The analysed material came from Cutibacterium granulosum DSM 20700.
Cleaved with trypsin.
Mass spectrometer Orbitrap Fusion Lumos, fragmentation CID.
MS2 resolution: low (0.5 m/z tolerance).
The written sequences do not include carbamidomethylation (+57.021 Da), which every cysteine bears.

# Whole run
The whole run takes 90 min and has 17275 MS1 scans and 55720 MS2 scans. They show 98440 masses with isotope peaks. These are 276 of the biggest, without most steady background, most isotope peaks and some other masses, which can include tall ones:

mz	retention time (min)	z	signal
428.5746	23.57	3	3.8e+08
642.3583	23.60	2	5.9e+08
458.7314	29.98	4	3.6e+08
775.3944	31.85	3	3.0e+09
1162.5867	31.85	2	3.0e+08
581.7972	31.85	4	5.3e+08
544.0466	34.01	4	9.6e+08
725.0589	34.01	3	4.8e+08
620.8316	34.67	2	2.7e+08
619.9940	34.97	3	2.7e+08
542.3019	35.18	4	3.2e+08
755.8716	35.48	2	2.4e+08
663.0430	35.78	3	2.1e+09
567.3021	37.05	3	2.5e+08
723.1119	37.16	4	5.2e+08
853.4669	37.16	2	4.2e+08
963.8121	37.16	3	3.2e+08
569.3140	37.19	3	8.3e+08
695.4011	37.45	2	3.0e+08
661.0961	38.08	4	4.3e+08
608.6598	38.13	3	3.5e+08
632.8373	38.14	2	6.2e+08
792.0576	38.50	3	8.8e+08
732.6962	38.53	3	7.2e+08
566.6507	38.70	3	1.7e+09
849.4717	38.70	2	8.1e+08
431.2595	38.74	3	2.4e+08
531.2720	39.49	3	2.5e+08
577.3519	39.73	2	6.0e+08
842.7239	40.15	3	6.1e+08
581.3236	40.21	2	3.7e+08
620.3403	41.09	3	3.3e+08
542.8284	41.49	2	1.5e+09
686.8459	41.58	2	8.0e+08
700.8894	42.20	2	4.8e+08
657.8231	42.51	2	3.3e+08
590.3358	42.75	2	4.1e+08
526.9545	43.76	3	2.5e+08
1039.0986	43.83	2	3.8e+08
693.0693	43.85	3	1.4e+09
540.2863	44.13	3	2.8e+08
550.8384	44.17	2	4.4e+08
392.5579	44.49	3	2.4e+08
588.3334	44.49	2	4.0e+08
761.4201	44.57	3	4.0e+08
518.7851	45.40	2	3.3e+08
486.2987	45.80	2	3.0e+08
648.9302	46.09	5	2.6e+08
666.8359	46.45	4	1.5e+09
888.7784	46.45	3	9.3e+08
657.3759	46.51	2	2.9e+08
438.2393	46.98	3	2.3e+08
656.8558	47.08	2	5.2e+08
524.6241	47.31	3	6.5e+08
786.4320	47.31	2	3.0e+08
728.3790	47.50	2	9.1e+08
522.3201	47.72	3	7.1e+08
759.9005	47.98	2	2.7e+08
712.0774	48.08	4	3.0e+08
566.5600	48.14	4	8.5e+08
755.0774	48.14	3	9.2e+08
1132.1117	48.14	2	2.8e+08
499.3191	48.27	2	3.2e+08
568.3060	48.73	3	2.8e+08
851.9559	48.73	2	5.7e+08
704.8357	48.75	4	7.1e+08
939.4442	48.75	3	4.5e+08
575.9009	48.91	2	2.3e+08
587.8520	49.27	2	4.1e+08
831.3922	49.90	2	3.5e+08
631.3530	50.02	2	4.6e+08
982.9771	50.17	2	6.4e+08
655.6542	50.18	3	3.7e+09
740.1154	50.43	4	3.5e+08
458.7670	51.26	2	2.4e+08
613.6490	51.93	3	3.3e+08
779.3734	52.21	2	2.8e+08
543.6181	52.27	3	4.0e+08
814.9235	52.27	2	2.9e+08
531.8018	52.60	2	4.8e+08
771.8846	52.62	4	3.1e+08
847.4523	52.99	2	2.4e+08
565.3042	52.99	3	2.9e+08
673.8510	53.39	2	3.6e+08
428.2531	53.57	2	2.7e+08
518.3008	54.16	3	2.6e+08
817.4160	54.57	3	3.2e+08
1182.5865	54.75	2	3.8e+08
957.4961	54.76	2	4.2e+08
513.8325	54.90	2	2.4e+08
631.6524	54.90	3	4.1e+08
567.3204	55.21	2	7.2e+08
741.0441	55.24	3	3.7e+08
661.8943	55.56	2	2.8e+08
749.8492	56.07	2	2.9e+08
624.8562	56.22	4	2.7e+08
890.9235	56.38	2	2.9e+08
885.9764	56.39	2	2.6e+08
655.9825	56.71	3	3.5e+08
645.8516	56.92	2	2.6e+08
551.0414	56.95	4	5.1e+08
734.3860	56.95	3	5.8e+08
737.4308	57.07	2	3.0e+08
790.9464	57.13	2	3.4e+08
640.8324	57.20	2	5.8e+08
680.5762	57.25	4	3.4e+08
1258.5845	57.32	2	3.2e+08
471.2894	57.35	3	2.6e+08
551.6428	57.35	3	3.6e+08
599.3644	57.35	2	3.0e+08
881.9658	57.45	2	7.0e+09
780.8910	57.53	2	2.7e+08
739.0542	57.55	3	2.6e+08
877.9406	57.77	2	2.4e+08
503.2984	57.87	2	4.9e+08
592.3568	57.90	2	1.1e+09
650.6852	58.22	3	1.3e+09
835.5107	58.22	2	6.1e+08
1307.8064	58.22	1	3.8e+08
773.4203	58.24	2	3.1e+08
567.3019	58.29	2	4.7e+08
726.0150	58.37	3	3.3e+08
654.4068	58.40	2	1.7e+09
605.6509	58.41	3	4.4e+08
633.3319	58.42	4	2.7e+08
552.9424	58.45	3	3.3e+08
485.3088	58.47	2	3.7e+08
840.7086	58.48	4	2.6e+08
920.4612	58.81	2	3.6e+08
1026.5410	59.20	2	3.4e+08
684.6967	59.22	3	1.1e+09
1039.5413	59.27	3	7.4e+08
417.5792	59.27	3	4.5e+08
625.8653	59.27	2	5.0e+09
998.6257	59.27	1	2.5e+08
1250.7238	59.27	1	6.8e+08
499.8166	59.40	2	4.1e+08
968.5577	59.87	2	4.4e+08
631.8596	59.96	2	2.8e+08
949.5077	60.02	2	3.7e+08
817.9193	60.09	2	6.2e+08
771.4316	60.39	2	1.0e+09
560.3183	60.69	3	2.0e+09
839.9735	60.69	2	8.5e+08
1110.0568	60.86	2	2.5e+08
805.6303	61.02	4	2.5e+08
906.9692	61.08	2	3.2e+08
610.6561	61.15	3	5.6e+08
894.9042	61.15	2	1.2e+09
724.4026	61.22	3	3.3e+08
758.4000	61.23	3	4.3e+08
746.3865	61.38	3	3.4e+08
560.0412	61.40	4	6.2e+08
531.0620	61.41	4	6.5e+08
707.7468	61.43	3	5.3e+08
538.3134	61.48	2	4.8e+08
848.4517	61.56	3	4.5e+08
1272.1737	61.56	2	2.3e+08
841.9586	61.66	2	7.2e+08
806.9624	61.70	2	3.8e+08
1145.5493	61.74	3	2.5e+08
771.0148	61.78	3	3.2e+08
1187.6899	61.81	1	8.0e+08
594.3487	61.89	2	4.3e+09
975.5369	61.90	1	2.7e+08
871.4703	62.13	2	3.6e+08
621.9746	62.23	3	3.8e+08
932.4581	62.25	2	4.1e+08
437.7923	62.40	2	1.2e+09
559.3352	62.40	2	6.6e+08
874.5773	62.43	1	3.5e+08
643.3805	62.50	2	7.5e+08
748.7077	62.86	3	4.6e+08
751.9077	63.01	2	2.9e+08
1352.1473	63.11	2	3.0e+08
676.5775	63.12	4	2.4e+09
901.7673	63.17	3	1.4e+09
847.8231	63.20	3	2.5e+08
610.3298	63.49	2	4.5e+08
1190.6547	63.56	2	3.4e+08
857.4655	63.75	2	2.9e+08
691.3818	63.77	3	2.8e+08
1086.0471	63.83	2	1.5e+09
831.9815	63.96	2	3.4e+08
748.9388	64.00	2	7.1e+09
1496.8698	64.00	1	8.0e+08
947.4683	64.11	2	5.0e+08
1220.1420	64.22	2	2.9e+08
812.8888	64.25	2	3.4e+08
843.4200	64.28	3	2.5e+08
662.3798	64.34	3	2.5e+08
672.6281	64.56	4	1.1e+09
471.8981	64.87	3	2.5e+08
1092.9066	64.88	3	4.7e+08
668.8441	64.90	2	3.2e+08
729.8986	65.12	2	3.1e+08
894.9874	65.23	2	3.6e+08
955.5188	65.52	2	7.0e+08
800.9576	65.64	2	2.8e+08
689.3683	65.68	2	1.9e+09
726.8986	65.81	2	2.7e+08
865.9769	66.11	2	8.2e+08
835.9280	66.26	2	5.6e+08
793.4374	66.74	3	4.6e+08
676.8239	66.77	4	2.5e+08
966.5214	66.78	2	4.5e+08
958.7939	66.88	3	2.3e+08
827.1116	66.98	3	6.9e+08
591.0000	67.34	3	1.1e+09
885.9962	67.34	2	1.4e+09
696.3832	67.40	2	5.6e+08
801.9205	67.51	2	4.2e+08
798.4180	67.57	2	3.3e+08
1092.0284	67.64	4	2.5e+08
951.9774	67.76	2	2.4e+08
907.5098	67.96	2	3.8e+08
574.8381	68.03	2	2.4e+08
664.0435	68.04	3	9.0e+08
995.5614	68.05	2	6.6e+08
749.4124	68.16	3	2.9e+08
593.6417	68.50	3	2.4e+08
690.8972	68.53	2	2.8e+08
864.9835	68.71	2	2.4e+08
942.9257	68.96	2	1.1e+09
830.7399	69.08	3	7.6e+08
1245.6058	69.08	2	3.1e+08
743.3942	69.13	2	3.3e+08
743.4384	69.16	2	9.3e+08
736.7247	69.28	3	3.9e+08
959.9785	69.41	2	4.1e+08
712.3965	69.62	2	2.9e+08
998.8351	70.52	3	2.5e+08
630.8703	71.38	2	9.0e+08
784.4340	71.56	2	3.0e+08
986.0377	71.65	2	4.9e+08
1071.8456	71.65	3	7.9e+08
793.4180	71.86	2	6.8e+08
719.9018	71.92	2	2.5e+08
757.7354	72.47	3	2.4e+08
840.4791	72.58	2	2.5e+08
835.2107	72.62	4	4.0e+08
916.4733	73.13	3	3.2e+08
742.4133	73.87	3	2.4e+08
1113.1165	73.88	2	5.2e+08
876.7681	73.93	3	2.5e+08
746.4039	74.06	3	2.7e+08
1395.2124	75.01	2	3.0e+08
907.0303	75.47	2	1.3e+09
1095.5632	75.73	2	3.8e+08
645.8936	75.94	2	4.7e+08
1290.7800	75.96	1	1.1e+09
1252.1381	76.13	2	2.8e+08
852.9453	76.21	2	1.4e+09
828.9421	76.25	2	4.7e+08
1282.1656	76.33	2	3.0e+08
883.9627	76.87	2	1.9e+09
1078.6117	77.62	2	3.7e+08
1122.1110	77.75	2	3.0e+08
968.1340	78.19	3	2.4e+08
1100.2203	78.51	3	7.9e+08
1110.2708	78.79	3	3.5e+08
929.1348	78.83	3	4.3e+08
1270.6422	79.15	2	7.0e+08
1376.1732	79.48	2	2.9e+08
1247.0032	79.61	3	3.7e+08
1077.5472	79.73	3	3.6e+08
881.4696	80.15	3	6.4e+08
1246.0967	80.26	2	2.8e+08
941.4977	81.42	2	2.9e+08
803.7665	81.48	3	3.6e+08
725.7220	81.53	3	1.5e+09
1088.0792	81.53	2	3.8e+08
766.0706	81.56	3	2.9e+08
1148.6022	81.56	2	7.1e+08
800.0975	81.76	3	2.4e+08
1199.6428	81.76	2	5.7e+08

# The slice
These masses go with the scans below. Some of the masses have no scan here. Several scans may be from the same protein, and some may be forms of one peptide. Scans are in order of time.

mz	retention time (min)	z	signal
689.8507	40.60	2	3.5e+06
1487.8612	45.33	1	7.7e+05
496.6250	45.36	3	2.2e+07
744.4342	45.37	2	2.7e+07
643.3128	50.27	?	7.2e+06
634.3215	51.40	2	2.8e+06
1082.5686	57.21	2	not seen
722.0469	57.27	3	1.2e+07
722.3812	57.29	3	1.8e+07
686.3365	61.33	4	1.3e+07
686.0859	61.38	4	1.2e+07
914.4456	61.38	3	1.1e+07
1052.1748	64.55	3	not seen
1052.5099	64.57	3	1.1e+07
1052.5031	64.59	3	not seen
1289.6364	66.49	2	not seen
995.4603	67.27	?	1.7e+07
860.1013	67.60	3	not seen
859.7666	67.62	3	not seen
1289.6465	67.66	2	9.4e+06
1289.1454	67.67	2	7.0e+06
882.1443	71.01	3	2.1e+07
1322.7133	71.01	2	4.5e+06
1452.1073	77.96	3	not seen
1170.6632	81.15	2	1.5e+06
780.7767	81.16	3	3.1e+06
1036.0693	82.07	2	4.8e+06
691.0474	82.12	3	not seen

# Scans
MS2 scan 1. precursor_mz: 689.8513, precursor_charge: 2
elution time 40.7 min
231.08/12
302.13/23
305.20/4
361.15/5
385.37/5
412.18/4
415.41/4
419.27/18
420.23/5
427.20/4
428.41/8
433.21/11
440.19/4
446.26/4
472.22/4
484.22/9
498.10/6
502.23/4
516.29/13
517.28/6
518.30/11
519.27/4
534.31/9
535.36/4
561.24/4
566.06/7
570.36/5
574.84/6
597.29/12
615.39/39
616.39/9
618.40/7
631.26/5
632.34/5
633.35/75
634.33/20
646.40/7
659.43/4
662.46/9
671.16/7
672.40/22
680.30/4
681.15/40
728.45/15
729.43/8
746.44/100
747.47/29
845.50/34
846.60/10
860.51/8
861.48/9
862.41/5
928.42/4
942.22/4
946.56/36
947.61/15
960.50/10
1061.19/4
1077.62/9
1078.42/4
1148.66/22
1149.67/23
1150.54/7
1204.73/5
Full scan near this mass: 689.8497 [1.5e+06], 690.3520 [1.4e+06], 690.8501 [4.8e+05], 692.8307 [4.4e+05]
Identified fragments: [(305.20, "y3"), (419.27, "y4"), (518.30, "y5"), (633.35, "y6"), (746.44, "y7"), (845.50, "y8"), (946.56, "y9"), (1077.62, "y10"), (1148.66, "y11"), (574.84, "y11++"), (231.08, "b2"), (302.13, "b3"), (433.21, "b4"), (534.31, "b5"), (861.48, "b8"), (960.50, "b9"), (516.29, "b5-H2O"), (615.39, "b6-H2O or y6-H2O"), (728.45, "b7-H2O or y7-H2O"), (681.15, "precursor-H2O++"), (420.23, "y4 13C"), (519.27, "y5 13C"), (634.33, "y6 13C"), (747.47, "y7 13C"), (846.60, "y8 13C"), (862.41, "b8 13C"), (947.61, "y9 13C"), (1078.42, "y10 13C")]
Match: TEAMTVIDVNTGK
Estimated probability: 99%
Alternative assignments: none close

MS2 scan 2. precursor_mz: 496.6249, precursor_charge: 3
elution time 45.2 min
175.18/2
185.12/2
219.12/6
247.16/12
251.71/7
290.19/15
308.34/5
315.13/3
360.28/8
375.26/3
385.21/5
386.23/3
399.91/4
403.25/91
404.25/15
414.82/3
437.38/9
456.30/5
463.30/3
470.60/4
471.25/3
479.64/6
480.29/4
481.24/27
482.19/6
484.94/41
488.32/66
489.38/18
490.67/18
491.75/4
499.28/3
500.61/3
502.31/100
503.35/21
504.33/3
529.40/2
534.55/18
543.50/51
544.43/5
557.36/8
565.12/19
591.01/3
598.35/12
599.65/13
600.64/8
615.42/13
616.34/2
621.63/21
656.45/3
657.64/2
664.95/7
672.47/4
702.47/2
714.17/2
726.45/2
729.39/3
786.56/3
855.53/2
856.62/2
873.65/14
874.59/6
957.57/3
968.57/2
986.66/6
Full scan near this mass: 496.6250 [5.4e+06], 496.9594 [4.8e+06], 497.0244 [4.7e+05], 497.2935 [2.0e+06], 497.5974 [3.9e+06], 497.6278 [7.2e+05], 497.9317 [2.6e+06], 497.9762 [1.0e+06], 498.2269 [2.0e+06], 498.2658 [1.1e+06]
Identified fragments: [(175.18, "y1"), (290.19, "y2"), (403.25, "y3"), (502.31, "y4"), (251.71, "y4++"), (615.42, "y5"), (702.47, "y6"), (375.26, "b3"), (488.32, "b4"), (672.47, "b6"), (729.39, "b7"), (786.56, "b8"), (873.65, "b9"), (437.38, "b9++"), (986.66, "b10"), (543.50, "b11++"), (599.65, "b12++"), (598.35, "y5-NH3"), (855.53, "b9-H2O"), (968.57, "b10-H2O"), (484.94, "b10-H2O++"), (534.55, "b11-H2O++"), (557.36, "y11++ or a5"), (490.67, "precursor-H2O+++"), (404.25, "y3 13C"), (489.38, "b4 13C"), (503.35, "y4 13C"), (616.34, "y5 13C"), (874.59, "b9 13C")]
Match: KVFLPSGGSLVIDR
Estimated probability: 99%
Alternative assignments: none close

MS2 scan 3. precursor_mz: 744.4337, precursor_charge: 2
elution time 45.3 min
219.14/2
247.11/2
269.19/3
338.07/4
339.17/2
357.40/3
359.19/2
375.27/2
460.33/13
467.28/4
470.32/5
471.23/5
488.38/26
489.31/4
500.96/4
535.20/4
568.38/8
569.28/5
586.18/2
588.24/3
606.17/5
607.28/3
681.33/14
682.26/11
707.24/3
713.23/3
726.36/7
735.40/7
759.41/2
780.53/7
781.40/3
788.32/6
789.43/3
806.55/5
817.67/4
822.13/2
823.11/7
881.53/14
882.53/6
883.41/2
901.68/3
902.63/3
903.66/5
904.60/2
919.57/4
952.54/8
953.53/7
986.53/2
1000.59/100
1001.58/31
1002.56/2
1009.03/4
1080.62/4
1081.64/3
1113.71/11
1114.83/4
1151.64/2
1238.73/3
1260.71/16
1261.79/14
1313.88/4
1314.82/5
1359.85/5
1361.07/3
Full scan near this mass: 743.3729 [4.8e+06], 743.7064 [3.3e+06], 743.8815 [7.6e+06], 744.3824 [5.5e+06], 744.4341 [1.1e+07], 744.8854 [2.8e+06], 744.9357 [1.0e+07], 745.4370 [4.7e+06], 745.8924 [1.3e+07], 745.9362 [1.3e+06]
Same neutral mass as scan 2, at another charge and at about the same time. Shared peaks include scan 2's b3, b4 and b10.
Identified fragments: [(759.41, "y7"), (903.66, "y9"), (1000.59, "y10"), (500.96, "y10++"), (1113.71, "y11"), (1260.71, "y12"), (1359.85, "y13"), (375.27, "b3"), (488.38, "b4"), (986.53, "b10"), (1313.88, "b13"), (357.40, "b3-H2O"), (470.32, "b4-H2O"), (568.38, "b5-NH3"), (460.33, "a4"), (489.31, "b4 13C"), (904.60, "y9 13C"), (1001.58, "y10 13C"), (1114.83, "y11 13C"), (1261.79, "y12 13C")]
Match: KVFLPSGGSLVIDR
Estimated probability: 99%
Alternative assignments: none close

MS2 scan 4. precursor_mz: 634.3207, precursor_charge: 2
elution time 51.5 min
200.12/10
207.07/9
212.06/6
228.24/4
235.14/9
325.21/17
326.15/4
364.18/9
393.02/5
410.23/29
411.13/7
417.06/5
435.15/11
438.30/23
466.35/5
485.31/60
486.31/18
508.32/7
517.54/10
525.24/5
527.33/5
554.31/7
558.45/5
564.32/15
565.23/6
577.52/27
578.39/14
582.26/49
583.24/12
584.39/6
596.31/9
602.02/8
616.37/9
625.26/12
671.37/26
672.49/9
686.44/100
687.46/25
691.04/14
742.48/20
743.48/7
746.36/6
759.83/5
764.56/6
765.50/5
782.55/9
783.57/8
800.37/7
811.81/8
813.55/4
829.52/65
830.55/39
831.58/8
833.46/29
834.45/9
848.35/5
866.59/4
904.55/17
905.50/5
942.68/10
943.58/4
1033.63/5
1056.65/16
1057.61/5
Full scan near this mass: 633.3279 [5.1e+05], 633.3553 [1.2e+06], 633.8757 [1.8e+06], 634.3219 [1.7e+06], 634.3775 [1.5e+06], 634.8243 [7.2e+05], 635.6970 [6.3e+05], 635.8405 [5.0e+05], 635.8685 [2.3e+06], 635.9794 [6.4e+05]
Identified fragments: [(686.44, "y6"), (833.46, "y7"), (904.55, "y8"), (1033.63, "y9"), (517.54, "y9++"), (235.14, "b2"), (364.18, "b3"), (435.15, "b4"), (582.26, "b5"), (485.31, "y4-NH3"), (508.32, "y9-H2O++"), (564.32, "b5-H2O"), (848.35, "b8-NH3"), (207.07, "a2"), (554.31, "a5"), (625.26, "precursor-H2O++"), (486.31, "y4-NH3 13C"), (565.23, "b5-H2O 13C"), (583.24, "b5 13C"), (687.46, "y6 13C"), (834.45, "y7 13C"), (905.50, "y8 13C")]
Match: SFEAFPSVVER
Estimated probability: 90%
Alternative assignments: none close

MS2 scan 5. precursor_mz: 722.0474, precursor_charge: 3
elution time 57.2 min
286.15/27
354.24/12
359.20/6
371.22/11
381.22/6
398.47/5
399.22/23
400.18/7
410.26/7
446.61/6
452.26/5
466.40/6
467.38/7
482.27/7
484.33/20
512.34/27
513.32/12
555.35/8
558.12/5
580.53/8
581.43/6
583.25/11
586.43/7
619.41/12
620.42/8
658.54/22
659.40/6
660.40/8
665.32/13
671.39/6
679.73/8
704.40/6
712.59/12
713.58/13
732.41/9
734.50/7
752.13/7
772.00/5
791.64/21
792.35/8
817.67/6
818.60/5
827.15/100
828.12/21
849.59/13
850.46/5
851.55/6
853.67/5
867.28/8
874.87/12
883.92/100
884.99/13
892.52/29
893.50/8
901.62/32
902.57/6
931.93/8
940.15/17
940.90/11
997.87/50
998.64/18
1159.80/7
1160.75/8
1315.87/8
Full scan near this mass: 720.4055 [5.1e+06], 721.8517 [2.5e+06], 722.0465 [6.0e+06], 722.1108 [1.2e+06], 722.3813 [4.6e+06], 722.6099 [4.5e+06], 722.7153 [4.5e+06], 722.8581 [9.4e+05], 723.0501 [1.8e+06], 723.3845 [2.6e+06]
Identified fragments: [(482.27, "y4"), (619.41, "y5"), (732.41, "y6"), (892.52, "y7"), (1315.87, "y11"), (658.54, "y11++"), (791.64, "y13++"), (827.15, "y14++"), (883.92, "y15++"), (940.15, "y16++"), (997.87, "y17++"), (286.15, "b3"), (399.22, "b4"), (512.34, "b5"), (583.25, "b6"), (712.59, "b7"), (849.59, "b8"), (1159.80, "b11"), (580.53, "b11++"), (371.22, "a4"), (484.33, "a5"), (400.18, "b4 13C"), (513.32, "b5 13C"), (850.46, "b8 13C"), (893.50, "y7 13C")]
Match: GLDLLAEHPNVICLHTFSK
Estimated probability: 99%
Alternative assignments: none close

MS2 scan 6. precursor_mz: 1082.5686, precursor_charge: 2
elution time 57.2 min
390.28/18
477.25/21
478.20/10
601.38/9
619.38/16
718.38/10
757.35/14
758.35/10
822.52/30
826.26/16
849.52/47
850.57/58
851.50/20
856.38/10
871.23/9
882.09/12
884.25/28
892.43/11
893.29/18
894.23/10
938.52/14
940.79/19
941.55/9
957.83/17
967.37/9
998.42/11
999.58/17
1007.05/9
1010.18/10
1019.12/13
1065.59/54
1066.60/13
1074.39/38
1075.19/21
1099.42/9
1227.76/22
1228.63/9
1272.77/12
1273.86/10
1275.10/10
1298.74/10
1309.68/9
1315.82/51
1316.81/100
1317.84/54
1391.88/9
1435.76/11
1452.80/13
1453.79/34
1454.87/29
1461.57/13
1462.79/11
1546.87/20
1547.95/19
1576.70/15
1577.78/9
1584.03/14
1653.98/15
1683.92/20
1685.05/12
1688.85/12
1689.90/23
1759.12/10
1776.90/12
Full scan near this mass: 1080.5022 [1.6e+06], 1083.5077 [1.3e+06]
Same neutral mass as scan 5, at another charge and at about the same time. Shared peaks include that scan's b8, y5, y7 and y11.
Identified fragments: [(619.38, "y5"), (892.43, "y7"), (1315.82, "y11"), (1452.80, "y12"), (849.52, "b8"), (1272.77, "b12"), (1298.74, "y11-NH3"), (1435.76, "y12-NH3"), (1273.86, "b12 13C")]
Match: GLDLLAEHPNVICLHTFSK
Estimated probability: 60%
Alternative assignments: something unlisted (confidence 40%)

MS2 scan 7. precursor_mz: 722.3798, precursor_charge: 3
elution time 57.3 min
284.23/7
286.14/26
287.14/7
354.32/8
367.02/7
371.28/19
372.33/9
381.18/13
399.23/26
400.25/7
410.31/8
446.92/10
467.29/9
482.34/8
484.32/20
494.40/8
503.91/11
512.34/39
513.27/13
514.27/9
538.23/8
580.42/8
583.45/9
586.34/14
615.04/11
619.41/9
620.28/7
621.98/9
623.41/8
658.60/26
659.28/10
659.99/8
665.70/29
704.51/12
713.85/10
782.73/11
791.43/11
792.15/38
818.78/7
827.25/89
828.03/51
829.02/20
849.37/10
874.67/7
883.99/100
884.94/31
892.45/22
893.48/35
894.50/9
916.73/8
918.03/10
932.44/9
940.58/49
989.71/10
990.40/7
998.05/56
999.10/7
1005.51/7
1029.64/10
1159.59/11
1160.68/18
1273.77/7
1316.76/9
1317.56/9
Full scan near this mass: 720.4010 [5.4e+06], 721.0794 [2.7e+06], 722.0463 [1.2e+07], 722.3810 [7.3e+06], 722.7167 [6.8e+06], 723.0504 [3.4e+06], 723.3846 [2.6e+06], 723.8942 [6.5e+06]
Against scan 5, this peptide measures about 1.00 Da heavier. The peaks in common include that scan's b8, y4, y5, y7, y14++, y15++, y16++ and y17++.
Identified fragments: [(381.18, "y3"), (482.34, "y4"), (619.41, "y5"), (892.45, "y7"), (446.92, "y7++"), (1005.51, "y8"), (1316.76, "y11"), (792.15, "y13++"), (827.25, "y14++"), (883.99, "y15++"), (940.58, "y16++"), (998.05, "y17++"), (665.70, "y17+++"), (286.14, "b3"), (399.23, "b4"), (512.34, "b5"), (583.45, "b6"), (849.37, "b8"), (1160.68, "b11"), (1273.77, "b12"), (371.28, "a4"), (484.32, "a5"), (494.40, "b5-H2O or y8-H2O++"), (400.25, "b4 13C"), (513.27, "b5 13C")]
Match: GLDLLAEHPN(deam)VICLHTFSK
Estimated probability: 80%
Alternative assignments: something unlisted (confidence 20%)

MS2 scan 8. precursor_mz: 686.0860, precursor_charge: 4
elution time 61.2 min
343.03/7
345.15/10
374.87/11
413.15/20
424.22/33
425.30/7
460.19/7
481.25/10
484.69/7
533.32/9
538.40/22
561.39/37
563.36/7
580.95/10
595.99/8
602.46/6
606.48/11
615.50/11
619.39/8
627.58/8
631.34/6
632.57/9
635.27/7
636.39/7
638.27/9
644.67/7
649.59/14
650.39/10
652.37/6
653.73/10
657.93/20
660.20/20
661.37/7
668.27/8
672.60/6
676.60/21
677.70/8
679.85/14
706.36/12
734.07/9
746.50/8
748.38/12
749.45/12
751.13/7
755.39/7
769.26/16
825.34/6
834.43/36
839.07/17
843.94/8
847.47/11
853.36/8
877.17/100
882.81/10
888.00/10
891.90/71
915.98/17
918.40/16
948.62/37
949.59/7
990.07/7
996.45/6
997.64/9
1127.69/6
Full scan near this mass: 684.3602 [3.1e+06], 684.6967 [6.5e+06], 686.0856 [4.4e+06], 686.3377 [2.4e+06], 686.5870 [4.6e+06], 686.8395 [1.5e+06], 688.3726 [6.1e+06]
Identified fragments: [(345.15, "y3"), (460.19, "y4"), (561.39, "y5"), (918.40, "y8"), (533.32, "y9++"), (652.37, "y11++"), (734.07, "y12++"), (769.26, "y13++"), (632.57, "y16+++"), (997.64, "y17++"), (877.17, "y23+++"), (413.15, "b4"), (748.38, "b7"), (374.87, "b7++"), (847.47, "b8"), (424.22, "b8++"), (538.40, "b10++"), (638.27, "b12++"), (839.07, "b15++"), (631.34, "b6-H2O")]
Match: IPSDVHVVLDEAYTHFNQDTDAVR
Estimated probability: 99%
Alternative assignments: none close

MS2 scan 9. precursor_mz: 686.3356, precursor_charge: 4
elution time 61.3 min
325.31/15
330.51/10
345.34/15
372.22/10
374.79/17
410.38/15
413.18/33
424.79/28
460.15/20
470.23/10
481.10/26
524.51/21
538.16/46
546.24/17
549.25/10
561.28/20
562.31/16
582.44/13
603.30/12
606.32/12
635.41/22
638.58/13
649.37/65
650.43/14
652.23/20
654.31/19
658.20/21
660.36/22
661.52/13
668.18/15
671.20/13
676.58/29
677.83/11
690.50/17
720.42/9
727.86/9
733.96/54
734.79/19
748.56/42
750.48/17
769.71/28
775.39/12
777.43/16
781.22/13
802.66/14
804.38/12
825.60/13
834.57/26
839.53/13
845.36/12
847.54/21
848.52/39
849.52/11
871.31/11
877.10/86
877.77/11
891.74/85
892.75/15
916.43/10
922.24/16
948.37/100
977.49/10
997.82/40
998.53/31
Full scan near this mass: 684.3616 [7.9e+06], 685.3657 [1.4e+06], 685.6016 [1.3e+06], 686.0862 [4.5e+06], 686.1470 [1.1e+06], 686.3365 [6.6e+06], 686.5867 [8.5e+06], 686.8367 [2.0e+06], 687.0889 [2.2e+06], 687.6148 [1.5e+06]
Identified fragments: [(345.34, "y3"), (460.15, "y4"), (561.28, "y5"), (804.38, "y7"), (733.96, "y12++"), (769.71, "y13++"), (891.74, "y15++"), (948.37, "y16++"), (997.82, "y17++"), (877.10, "y23+++"), (413.18, "b4"), (649.37, "b6"), (325.31, "b6++"), (748.56, "b7"), (374.79, "b7++"), (847.54, "b8"), (481.10, "b9++"), (638.58, "b12++"), (650.43, "b6 13C")]
Match: IPSDVHVVLDEAYTHFNQDTDAVR with an M+1 precursor
Estimated probability: 65%
Alternative assignments: IPSDVHVVLDEAYTHFN(deam)QDTDAVR (confidence 35%)
The extra dalton could be deamidation or an isotope peak.

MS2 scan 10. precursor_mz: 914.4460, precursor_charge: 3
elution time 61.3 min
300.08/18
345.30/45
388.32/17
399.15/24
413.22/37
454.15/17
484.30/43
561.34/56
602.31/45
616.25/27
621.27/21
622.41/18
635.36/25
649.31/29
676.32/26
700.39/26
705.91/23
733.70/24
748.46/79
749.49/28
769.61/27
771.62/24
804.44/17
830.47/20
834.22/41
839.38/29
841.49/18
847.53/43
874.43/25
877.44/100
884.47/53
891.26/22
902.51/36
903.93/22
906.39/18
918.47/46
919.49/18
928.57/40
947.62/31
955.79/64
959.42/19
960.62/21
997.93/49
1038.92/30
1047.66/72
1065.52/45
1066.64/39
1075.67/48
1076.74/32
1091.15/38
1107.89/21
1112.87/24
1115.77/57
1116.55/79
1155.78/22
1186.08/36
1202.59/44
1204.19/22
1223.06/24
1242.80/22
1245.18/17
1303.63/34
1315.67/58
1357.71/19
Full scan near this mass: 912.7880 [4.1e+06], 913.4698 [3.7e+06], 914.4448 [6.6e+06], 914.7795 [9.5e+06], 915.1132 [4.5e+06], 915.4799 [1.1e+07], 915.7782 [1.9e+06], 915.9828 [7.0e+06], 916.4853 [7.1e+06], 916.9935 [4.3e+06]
The same neutral mass as scan 8, at another charge and at about the same time. Shared peaks include that scan's b7, b8, y3, y5, y8, y12++, y13++ and y17++.
Identified fragments: [(345.30, "y3"), (561.34, "y5"), (676.32, "y6"), (804.44, "y7"), (918.47, "y8"), (1065.52, "y9"), (1202.59, "y10"), (1303.63, "y11"), (733.70, "y12++"), (769.61, "y13++"), (834.22, "y14++"), (891.26, "y15++"), (997.93, "y17++"), (1115.77, "y19++"), (1223.06, "y21++"), (413.22, "b4"), (649.31, "b6"), (748.46, "b7"), (847.53, "b8"), (960.62, "b9"), (1075.67, "b10"), (1091.15, "b19++"), (749.49, "b7 13C"), (919.49, "y8 13C"), (1076.74, "b10 13C")]
Match: IPSDVHVVLDEAYTHFNQDTDAVR
Estimated probability: 99%
Alternative assignments: none close

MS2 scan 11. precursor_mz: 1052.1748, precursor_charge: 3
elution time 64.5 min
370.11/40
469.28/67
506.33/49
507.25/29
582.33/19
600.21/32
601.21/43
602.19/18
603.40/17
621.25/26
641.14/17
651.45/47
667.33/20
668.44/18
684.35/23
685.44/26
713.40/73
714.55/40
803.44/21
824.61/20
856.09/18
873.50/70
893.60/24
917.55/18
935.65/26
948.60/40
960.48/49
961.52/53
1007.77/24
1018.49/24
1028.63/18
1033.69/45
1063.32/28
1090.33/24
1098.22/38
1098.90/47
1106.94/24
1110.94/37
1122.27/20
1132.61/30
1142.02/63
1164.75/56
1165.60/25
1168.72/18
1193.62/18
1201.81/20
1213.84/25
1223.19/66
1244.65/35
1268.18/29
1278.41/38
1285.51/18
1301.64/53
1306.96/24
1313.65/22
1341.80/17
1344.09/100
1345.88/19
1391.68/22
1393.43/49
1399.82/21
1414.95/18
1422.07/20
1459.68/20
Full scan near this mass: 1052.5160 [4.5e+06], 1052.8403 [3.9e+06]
Identified fragments: [(506.33, "y4"), (621.25, "y5"), (948.60, "y8"), (1164.75, "y10"), (1301.64, "y11"), (651.45, "y11++"), (935.65, "y17++"), (1098.22, "y20++"), (1142.02, "y21++"), (1278.41, "y23++"), (1344.09, "y24++"), (1393.43, "y25++"), (370.11, "b3"), (469.28, "b4"), (600.21, "b5"), (713.40, "b6"), (873.50, "b7"), (960.48, "b8"), (1285.51, "b11"), (1168.72, "b21++"), (582.33, "b5-H2O"), (685.44, "a6"), (714.55, "b6 13C"), (1165.60, "y10 13C")]
Match: THMVMLCSPNNPTGTVLHTDEVVDFLAR
Estimated probability: 99%
Alternative assignments: none close

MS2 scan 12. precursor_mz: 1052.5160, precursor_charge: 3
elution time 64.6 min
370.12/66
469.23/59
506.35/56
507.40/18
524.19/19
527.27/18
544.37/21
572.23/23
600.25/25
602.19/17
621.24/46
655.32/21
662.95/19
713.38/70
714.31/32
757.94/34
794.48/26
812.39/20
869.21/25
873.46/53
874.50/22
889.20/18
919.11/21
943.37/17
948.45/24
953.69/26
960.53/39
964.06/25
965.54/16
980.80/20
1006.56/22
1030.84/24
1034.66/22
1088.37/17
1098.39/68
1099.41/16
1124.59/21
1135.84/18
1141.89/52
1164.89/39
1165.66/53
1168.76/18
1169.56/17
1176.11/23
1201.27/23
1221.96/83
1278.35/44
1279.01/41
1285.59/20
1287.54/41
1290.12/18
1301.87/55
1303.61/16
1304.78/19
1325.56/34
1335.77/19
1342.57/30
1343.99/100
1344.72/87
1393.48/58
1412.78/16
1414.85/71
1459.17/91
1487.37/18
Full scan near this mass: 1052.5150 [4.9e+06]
Identified fragments: [(506.35, "y4"), (621.24, "y5"), (948.45, "y8"), (1164.89, "y10"), (1301.87, "y11"), (1414.85, "y12"), (1098.39, "y20++"), (1141.89, "y21++"), (1221.96, "y22++"), (1278.35, "y23++"), (1343.99, "y24++"), (1393.48, "y25++"), (1459.17, "y26++"), (370.12, "b3"), (469.23, "b4"), (600.25, "b5"), (713.38, "b6"), (873.46, "b7"), (960.53, "b8"), (1285.59, "b11"), (1168.76, "b21++"), (1325.56, "b24++"), (572.23, "a5"), (812.39, "b15-H2O++ or b22+++"), (507.40, "y4 13C"), (714.31, "b6 13C"), (874.50, "b7 13C")]
Match: THMVMLCSPNNPTGTVLHTDEVVDFLAR with an M+1 precursor
Estimated probability: 65%
Alternative assignments: THMVMLCSPNN(deam)PTGTVLHTDEVVDFLAR (confidence 15%); THMVMLCSPN(deam)NPTGTVLHTDEVVDFLAR (confidence 15%)
The extra dalton could be deamidation or an isotope peak.

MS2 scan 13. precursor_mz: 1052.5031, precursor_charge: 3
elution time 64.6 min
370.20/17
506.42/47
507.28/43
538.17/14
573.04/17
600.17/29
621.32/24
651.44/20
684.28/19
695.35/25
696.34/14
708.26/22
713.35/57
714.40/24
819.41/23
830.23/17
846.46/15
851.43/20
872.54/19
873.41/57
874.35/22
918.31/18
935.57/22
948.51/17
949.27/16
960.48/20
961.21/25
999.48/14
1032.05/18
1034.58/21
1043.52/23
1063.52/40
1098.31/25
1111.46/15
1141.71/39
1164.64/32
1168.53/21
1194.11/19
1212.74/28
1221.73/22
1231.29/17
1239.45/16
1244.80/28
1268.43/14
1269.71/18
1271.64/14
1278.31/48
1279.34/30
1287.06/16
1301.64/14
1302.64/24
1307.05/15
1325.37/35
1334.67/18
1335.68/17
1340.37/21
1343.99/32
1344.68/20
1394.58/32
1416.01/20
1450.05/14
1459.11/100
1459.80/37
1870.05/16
Identified fragments: [(506.42, "y4"), (621.32, "y5"), (819.41, "y7"), (948.51, "y8"), (1063.52, "y9"), (1164.64, "y10"), (1301.64, "y11"), (651.44, "y11++"), (1870.05, "y17"), (935.57, "y17++"), (1141.71, "y21++"), (1278.31, "y23++"), (1343.99, "y24++"), (1459.11, "y26++"), (370.20, "b3"), (600.17, "b5"), (713.35, "b6"), (873.41, "b7"), (960.48, "b8"), (1325.37, "b24++"), (695.35, "b6-H2O"), (1268.43, "b11-H2O or b23++"), (696.34, "b6-H2O 13C"), (714.40, "b6 13C"), (874.35, "b7 13C")]
Match: THMVMLCSPNN(deam)PTGTVLHTDEVVDFLAR
Estimated probability: 45%
Alternative assignments: THMVMLCSPN(deam)NPTGTVLHTDEVVDFLAR (confidence 25%); THMVMLCSPNNPTGTVLHTDEVVDFLAR with an M+1 precursor (confidence 25%)

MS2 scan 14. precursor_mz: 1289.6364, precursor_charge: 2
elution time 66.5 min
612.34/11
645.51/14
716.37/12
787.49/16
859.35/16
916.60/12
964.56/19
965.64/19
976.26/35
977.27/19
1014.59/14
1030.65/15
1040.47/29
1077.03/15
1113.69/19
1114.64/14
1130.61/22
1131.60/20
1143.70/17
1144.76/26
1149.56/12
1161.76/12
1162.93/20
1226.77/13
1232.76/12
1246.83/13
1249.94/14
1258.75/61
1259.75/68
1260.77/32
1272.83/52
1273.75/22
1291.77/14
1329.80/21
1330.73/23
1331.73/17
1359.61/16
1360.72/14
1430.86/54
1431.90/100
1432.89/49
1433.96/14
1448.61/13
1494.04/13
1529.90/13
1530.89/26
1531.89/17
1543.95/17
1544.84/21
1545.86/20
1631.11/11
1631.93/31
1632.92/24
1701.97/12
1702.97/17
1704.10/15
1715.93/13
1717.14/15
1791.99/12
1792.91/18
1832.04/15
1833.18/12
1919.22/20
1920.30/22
Identified fragments: [(645.51, "y5"), (716.37, "y6"), (787.49, "y7"), (916.60, "y8"), (1143.70, "y10"), (1258.75, "y11"), (1329.80, "y12"), (1430.86, "y13"), (1529.90, "y14"), (1631.11, "y15"), (1701.97, "y16"), (1791.99, "b18"), (859.35, "b9-H2O"), (1130.61, "b12-H2O"), (1232.76, "b13-NH3")]
Match: FTGSAGNLEATVTAN(deam)NLEAAEEIVR
Estimated probability: 45%
Alternative assignments: FTGSAGNLEATVTANN(deam)LEAAEEIVR (confidence 35%); something unlisted (confidence 20%)
The fragments leave the site open.

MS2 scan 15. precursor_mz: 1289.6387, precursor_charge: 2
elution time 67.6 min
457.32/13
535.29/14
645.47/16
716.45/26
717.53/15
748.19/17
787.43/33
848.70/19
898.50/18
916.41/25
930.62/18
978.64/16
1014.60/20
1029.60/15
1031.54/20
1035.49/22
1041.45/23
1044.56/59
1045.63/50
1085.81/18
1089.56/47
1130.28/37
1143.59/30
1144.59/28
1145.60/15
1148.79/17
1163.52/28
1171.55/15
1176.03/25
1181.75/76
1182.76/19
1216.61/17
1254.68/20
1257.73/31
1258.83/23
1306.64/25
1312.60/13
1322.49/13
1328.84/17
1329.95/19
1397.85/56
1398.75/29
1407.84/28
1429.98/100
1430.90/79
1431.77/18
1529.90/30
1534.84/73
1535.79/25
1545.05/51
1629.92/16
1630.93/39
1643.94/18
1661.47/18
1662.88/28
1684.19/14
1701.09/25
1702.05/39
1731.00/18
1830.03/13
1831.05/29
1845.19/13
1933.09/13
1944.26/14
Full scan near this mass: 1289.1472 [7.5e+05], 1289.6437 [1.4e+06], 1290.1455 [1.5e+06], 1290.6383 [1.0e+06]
Identified fragments: [(645.47, "y5"), (716.45, "y6"), (787.43, "y7"), (1029.60, "y9"), (1329.95, "y12"), (1529.90, "y14"), (1630.93, "y15"), (1702.05, "y16"), (1831.05, "y17"), (1944.26, "y18"), (1148.79, "b12"), (1662.88, "b17"), (898.50, "y8-H2O"), (930.62, "b10-H2O"), (1031.54, "b11-H2O"), (916.41, "y8 or y17++"), (717.53, "y6 13C")]
Match: FTGSAGNLEATVTANN(deam)LEAAEEIVR
Estimated probability: 55%
Alternative assignments: FTGSAGNLEATVTAN(deam)NLEAAEEIVR (confidence 45%)
The fragments leave the site open.

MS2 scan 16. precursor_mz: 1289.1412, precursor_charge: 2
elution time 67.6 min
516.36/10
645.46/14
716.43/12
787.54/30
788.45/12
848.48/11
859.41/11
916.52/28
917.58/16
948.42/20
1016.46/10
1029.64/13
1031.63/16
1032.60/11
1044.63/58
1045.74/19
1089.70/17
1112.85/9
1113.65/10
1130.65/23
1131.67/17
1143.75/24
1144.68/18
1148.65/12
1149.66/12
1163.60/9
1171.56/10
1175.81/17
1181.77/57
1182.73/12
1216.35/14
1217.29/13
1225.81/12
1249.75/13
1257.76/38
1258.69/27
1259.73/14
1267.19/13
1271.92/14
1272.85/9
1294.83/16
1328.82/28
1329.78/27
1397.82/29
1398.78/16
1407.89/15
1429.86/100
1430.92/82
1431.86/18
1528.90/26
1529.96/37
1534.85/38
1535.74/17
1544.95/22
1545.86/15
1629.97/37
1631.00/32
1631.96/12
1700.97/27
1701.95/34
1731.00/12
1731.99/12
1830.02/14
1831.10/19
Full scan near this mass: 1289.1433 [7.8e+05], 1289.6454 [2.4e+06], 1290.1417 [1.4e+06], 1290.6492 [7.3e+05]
Identified fragments: [(516.36, "y4"), (645.46, "y5"), (716.43, "y6"), (787.54, "y7"), (916.52, "y8"), (1029.64, "y9"), (1143.75, "y10"), (1257.76, "y11"), (1328.82, "y12"), (1429.86, "y13"), (1528.90, "y14"), (1629.97, "y15"), (1700.97, "y16"), (1830.02, "y17"), (948.42, "b10"), (1148.65, "b12"), (1249.75, "b13"), (859.41, "b9-H2O"), (1031.63, "b11-H2O"), (1130.65, "b12-H2O"), (788.45, "y7 13C"), (917.58, "y8 13C"), (1144.68, "y10 13C"), (1258.69, "y11 13C"), (1329.78, "y12 13C"), (1430.92, "y13 13C"), (1631.00, "y15 13C"), (1701.95, "y16 13C"), (1831.10, "y17 13C")]
Match: FTGSAGNLEATVTANNLEAAEEIVR
Estimated probability: 99%
Alternative assignments: none close

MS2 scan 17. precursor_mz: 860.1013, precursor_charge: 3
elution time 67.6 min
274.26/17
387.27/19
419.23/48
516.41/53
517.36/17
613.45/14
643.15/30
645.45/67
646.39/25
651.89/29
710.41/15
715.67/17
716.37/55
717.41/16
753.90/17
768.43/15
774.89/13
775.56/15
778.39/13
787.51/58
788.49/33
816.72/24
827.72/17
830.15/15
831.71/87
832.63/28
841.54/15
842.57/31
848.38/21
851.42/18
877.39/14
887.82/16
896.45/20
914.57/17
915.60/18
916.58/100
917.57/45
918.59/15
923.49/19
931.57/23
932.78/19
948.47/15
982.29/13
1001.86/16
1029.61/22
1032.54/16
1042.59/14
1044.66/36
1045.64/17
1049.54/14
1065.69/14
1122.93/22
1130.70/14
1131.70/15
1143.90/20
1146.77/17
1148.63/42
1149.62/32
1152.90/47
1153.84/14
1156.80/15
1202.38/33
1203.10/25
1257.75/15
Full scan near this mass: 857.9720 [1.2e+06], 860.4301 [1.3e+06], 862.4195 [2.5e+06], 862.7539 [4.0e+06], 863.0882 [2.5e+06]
Identified fragments: [(274.26, "y2"), (387.27, "y3"), (516.41, "y4"), (645.45, "y5"), (716.37, "y6"), (787.51, "y7"), (916.58, "y8"), (1029.61, "y9"), (1257.75, "y11"), (715.67, "y13++"), (915.60, "y17++"), (877.39, "b9"), (948.47, "b10"), (1049.54, "b11"), (1148.63, "b12"), (774.89, "b16++"), (831.71, "b17++"), (1152.90, "b23++"), (1202.38, "b24++"), (1032.54, "b11-NH3"), (651.89, "b14-H2O++"), (931.57, "b19++ or b10-NH3"), (517.36, "y4 13C"), (646.39, "y5 13C"), (717.41, "y6 13C"), (788.49, "y7 13C"), (917.57, "y8 13C"), (1149.62, "b12 13C")]
Match: FTGSAGNLEATVTANNLEAAEEIVR with an M+1 precursor
Estimated probability: 95%
Alternative assignments: none close

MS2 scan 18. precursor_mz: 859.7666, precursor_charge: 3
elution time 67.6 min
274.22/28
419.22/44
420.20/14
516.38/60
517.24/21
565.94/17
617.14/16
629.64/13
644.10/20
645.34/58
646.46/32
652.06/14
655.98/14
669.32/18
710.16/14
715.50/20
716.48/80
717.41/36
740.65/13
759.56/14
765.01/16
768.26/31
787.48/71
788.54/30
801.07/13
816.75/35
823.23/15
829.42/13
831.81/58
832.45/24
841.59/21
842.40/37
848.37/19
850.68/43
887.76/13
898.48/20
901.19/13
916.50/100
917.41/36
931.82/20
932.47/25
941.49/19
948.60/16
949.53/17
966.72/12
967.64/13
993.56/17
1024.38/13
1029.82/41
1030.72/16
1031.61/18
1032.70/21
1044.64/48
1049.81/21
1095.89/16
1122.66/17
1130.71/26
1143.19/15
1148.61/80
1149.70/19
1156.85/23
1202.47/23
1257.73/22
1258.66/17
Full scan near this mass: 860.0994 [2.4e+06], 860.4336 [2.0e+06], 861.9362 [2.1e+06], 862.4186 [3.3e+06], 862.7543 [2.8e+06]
Same neutral mass as scan 16, at another charge and at about the same time. The peaks in common include scan 16's b10, b12, y4, y5, y6, y7, y8 and y11.
Identified fragments: [(274.22, "y2"), (516.38, "y4"), (645.34, "y5"), (716.48, "y6"), (787.48, "y7"), (916.50, "y8"), (1257.73, "y11"), (715.50, "y13++"), (765.01, "y14++"), (948.60, "b10"), (1148.61, "b12"), (831.81, "b17++"), (931.82, "b19++"), (1202.47, "b24++"), (898.48, "y8-H2O"), (565.94, "b12-H2O++"), (652.06, "b14-H2O++"), (1031.61, "b21++ or b11-H2O"), (517.24, "y4 13C"), (646.46, "y5 13C"), (717.41, "y6 13C"), (788.54, "y7 13C"), (917.41, "y8 13C"), (1149.70, "b12 13C"), (1258.66, "y11 13C")]
Match: FTGSAGNLEATVTANNLEAAEEIVR
Estimated probability: 99%
Alternative assignments: none close

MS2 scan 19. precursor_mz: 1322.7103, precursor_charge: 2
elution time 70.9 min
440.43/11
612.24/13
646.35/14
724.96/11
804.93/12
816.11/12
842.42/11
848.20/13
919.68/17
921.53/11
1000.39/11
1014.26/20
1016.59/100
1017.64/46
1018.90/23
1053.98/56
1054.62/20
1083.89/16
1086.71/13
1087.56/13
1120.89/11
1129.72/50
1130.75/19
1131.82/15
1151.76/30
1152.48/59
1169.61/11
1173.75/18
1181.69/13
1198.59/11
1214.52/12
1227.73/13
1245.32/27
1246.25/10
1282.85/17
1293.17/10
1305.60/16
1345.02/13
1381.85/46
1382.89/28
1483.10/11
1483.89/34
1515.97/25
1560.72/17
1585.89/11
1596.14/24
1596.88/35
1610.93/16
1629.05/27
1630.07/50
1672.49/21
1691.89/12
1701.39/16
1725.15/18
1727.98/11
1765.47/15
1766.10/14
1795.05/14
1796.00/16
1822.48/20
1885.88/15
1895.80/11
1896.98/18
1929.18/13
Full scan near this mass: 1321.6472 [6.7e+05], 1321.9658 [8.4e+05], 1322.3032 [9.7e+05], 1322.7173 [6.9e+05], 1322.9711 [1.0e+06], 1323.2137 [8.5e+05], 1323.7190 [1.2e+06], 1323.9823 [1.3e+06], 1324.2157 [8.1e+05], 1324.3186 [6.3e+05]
Identified fragments: [(646.35, "y6"), (919.68, "y9"), (1016.59, "y10"), (1129.72, "y11"), (1381.85, "y13"), (1795.05, "y17"), (1053.98, "y20++"), (1151.76, "y22++"), (440.43, "b5"), (921.53, "b10"), (1515.97, "b15"), (1629.05, "b16"), (1000.39, "b20++"), (1120.89, "b23++"), (1227.73, "y12-NH3"), (1610.93, "b16-H2O"), (1017.64, "y10 13C"), (1130.75, "y11 13C"), (1796.00, "y17 13C")]
Match: ATAVPVPLTAQLTHDLPAMAAAVTER
Estimated probability: 99%
Alternative assignments: none close

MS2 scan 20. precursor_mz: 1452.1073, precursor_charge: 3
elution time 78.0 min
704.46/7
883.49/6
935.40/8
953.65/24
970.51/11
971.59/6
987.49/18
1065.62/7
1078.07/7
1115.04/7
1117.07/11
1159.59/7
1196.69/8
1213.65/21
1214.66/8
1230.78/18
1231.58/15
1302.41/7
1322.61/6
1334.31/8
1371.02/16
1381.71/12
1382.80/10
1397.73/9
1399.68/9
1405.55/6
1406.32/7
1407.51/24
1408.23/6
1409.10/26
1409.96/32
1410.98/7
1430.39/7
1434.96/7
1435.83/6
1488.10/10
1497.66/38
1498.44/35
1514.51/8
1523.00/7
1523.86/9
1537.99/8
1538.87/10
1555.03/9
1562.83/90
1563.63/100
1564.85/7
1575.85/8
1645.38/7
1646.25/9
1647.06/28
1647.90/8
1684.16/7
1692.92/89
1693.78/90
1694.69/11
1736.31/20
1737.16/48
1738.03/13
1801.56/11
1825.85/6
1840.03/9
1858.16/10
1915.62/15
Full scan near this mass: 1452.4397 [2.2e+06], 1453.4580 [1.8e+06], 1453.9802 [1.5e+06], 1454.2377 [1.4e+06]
Identified fragments: [(704.46, "y6"), (987.49, "y9"), (1117.07, "y20++"), (1514.51, "y28++"), (1562.83, "y29++"), (1692.92, "y31++"), (1736.31, "y32++"), (1858.16, "y34++"), (883.49, "b8"), (970.51, "b9"), (1230.78, "b11"), (1537.99, "b14"), (1825.85, "b34++"), (1213.65, "b11-NH3"), (1409.10, "y26++ or y39-NH3+++"), (971.59, "b9 13C"), (1214.66, "b11-NH3 13C")]
Match: IIEVANNESPYPPLPSVTTVISQELAGIN(deam)RYPSVSTLDLR
Estimated probability: 20%
Alternative assignments: IIEVANNESPYPPLPSVTTVISQ(deam)ELAGINRYPSVSTLDLR (confidence 15%); something unlisted (confidence 65%)
The fragments leave the site open.

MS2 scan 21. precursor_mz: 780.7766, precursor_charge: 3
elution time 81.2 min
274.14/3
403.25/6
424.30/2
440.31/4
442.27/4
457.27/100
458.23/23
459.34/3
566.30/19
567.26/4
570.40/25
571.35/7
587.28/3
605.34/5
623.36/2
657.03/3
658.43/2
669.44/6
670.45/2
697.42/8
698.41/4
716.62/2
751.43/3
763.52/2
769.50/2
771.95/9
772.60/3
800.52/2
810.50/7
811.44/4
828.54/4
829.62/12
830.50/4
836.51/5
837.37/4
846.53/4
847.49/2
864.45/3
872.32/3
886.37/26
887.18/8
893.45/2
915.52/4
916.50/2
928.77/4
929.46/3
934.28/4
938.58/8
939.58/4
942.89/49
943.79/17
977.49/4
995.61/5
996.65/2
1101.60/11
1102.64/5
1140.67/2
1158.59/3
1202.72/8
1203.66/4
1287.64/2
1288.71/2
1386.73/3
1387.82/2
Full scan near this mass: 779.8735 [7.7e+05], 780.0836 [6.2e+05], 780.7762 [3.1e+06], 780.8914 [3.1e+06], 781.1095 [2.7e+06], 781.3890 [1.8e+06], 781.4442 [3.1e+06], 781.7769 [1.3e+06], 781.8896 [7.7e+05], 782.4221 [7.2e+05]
Identified fragments: [(457.27, "y4"), (570.40, "y5"), (669.44, "y6"), (800.52, "y7"), (915.52, "y8"), (893.45, "y16++"), (657.03, "b12++"), (836.51, "b15++"), (886.37, "b16++"), (942.89, "b17++"), (440.31, "y4-NH3"), (697.42, "a7"), (458.23, "y4 13C"), (571.35, "y5 13C"), (670.45, "y6 13C"), (916.50, "y8 13C")]
Match: LRDIGGIIVIDFIDMVLPANR
Estimated probability: 90%
Alternative assignments: none close

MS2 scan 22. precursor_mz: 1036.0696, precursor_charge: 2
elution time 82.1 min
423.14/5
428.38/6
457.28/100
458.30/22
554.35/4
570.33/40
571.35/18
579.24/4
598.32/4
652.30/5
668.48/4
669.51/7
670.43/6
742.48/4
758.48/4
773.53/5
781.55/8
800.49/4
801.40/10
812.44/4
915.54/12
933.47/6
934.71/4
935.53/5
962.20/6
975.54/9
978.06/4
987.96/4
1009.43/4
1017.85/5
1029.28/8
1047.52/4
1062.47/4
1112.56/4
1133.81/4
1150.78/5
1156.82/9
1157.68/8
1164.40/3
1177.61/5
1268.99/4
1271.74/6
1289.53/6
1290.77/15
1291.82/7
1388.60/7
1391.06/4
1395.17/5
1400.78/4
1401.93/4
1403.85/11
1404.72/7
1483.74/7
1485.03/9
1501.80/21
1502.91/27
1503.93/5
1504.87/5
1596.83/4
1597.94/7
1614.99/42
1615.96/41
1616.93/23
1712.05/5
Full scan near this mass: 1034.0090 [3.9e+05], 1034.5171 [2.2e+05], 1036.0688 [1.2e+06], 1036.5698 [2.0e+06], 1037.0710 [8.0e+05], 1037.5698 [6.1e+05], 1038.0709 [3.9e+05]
Against scan 21, this peptide measures about 269.18 Da lighter. Recurring here: that scan's y4, y5, y6, y7 and y8.
Identified fragments: [(457.28, "y4"), (570.33, "y5"), (669.51, "y6"), (800.49, "y7"), (915.54, "y8"), (1290.77, "y11"), (1403.85, "y12"), (1502.91, "y13"), (1615.96, "y14"), (668.48, "b7"), (781.55, "b8"), (1156.82, "b11"), (1271.74, "b12"), (1501.80, "b14"), (1614.99, "b15"), (428.38, "a5"), (458.30, "y4 13C"), (571.35, "y5 13C"), (1291.82, "y11 13C"), (1404.72, "y12 13C"), (1503.93, "y13 13C"), (1616.93, "y14 13C")]
Match: DIGGIIVIDFIDMVLPANR
Estimated probability: 98%
Alternative assignments: none close

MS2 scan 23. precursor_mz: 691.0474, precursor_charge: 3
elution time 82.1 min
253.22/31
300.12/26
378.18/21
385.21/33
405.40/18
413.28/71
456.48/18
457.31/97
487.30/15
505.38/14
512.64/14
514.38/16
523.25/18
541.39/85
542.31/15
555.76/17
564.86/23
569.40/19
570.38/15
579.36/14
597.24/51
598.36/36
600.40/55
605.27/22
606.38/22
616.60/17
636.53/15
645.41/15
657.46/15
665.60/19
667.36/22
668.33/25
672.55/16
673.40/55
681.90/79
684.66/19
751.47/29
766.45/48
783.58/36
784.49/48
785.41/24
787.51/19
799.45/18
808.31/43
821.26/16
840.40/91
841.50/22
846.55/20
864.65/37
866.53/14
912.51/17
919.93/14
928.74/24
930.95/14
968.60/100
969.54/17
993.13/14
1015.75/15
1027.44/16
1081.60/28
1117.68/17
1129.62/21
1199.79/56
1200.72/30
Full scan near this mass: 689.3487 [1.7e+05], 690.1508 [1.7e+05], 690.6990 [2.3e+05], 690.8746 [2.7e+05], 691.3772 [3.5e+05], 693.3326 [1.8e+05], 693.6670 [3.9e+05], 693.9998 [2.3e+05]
Identified fragments: [(457.31, "y4"), (569.40, "b6"), (668.33, "b7"), (636.53, "b12++"), (751.47, "b14++"), (808.31, "y14++ or b15++")]
Match: DIGGIIVIDFIDMVLPANR
Estimated probability: 90%
Alternative assignments: none close

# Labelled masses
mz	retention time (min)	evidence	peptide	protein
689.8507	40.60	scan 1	TEAMTVIDVNTGK	Ribonuclease E (U1F9C3)
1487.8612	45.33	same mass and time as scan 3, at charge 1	KVFLPSGGSLVIDR	Ribonuclease E (U1F9C3)
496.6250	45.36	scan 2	KVFLPSGGSLVIDR	Ribonuclease E (U1F9C3)
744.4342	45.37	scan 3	KVFLPSGGSLVIDR	Ribonuclease E (U1F9C3)
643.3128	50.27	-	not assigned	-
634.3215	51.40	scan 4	SFEAFPSVVER	Putative phenylalanine aminotransferase (U1FDW9)
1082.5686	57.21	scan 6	GLDLLAEHPNVICLHTFSK (uncertain)	Putative phenylalanine aminotransferase (U1FDW9), if the peptide is right
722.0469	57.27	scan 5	GLDLLAEHPNVICLHTFSK	Putative phenylalanine aminotransferase (U1FDW9)
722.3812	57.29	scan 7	GLDLLAEHPN(deam)VICLHTFSK (uncertain)	Putative phenylalanine aminotransferase (U1FDW9), if the peptide is right
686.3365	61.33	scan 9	IPSDVHVVLDEAYTHFNQDTDAVR with an M+1 precursor (uncertain)	Putative phenylalanine aminotransferase (U1FDW9)
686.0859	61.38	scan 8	IPSDVHVVLDEAYTHFNQDTDAVR	Putative phenylalanine aminotransferase (U1FDW9)
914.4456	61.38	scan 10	IPSDVHVVLDEAYTHFNQDTDAVR	Putative phenylalanine aminotransferase (U1FDW9)
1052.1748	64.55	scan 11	THMVMLCSPNNPTGTVLHTDEVVDFLAR	Putative phenylalanine aminotransferase (U1FDW9)
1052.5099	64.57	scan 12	THMVMLCSPNNPTGTVLHTDEVVDFLAR with an M+1 precursor (uncertain)	Putative phenylalanine aminotransferase (U1FDW9)
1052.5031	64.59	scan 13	THMVMLCSPNN(deam)PTGTVLHTDEVVDFLAR (modification uncertain)	Putative phenylalanine aminotransferase (U1FDW9)
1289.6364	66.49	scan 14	FTGSAGNLEATVTAN(deam)NLEAAEEIVR (only a guess)	Ribonuclease E (U1F9C3), if the peptide is right
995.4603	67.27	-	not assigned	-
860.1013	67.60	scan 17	FTGSAGNLEATVTANNLEAAEEIVR with an M+1 precursor	Ribonuclease E (U1F9C3)
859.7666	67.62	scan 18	FTGSAGNLEATVTANNLEAAEEIVR	Ribonuclease E (U1F9C3)
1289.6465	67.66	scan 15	FTGSAGNLEATVTANN(deam)LEAAEEIVR (site uncertain)	Ribonuclease E (U1F9C3)
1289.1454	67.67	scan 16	FTGSAGNLEATVTANNLEAAEEIVR	Ribonuclease E (U1F9C3)
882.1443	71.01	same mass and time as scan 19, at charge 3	ATAVPVPLTAQLTHDLPAMAAAVTER	Putative phenylalanine aminotransferase (U1FDW9)
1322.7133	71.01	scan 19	ATAVPVPLTAQLTHDLPAMAAAVTER	Putative phenylalanine aminotransferase (U1FDW9)
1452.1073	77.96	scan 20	IIEVANNESPYPPLPSVTTVISQELAGIN(deam)RYPSVSTLDLR (only a guess)	Putative phenylalanine aminotransferase (U1FDW9), if the peptide is right
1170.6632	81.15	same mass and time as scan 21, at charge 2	LRDIGGIIVIDFIDMVLPANR	Ribonuclease E (U1F9C3)
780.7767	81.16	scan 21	LRDIGGIIVIDFIDMVLPANR	Ribonuclease E (U1F9C3)
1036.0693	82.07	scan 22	DIGGIIVIDFIDMVLPANR	Ribonuclease E (U1F9C3)
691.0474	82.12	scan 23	DIGGIIVIDFIDMVLPANR	Ribonuclease E (U1F9C3)

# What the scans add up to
- Scans 1, 2, 3, 15, 16, 17, 18, 21, 22 and 23: 5 peptides of Ribonuclease E (H641_06780, U1F9C3). These scans cover residues 874-925 and 929-949 of its 1048 residues. Scan 14 may belong here too.
- Scans 4, 5, 8, 9, 10, 11, 12, 13 and 19: 5 peptides of Putative phenylalanine aminotransferase (H641_03220, U1FDW9). These scans cover residues 112-122 and 125-221 of its 357 residues. Scans 6, 7 and 20 may belong here too.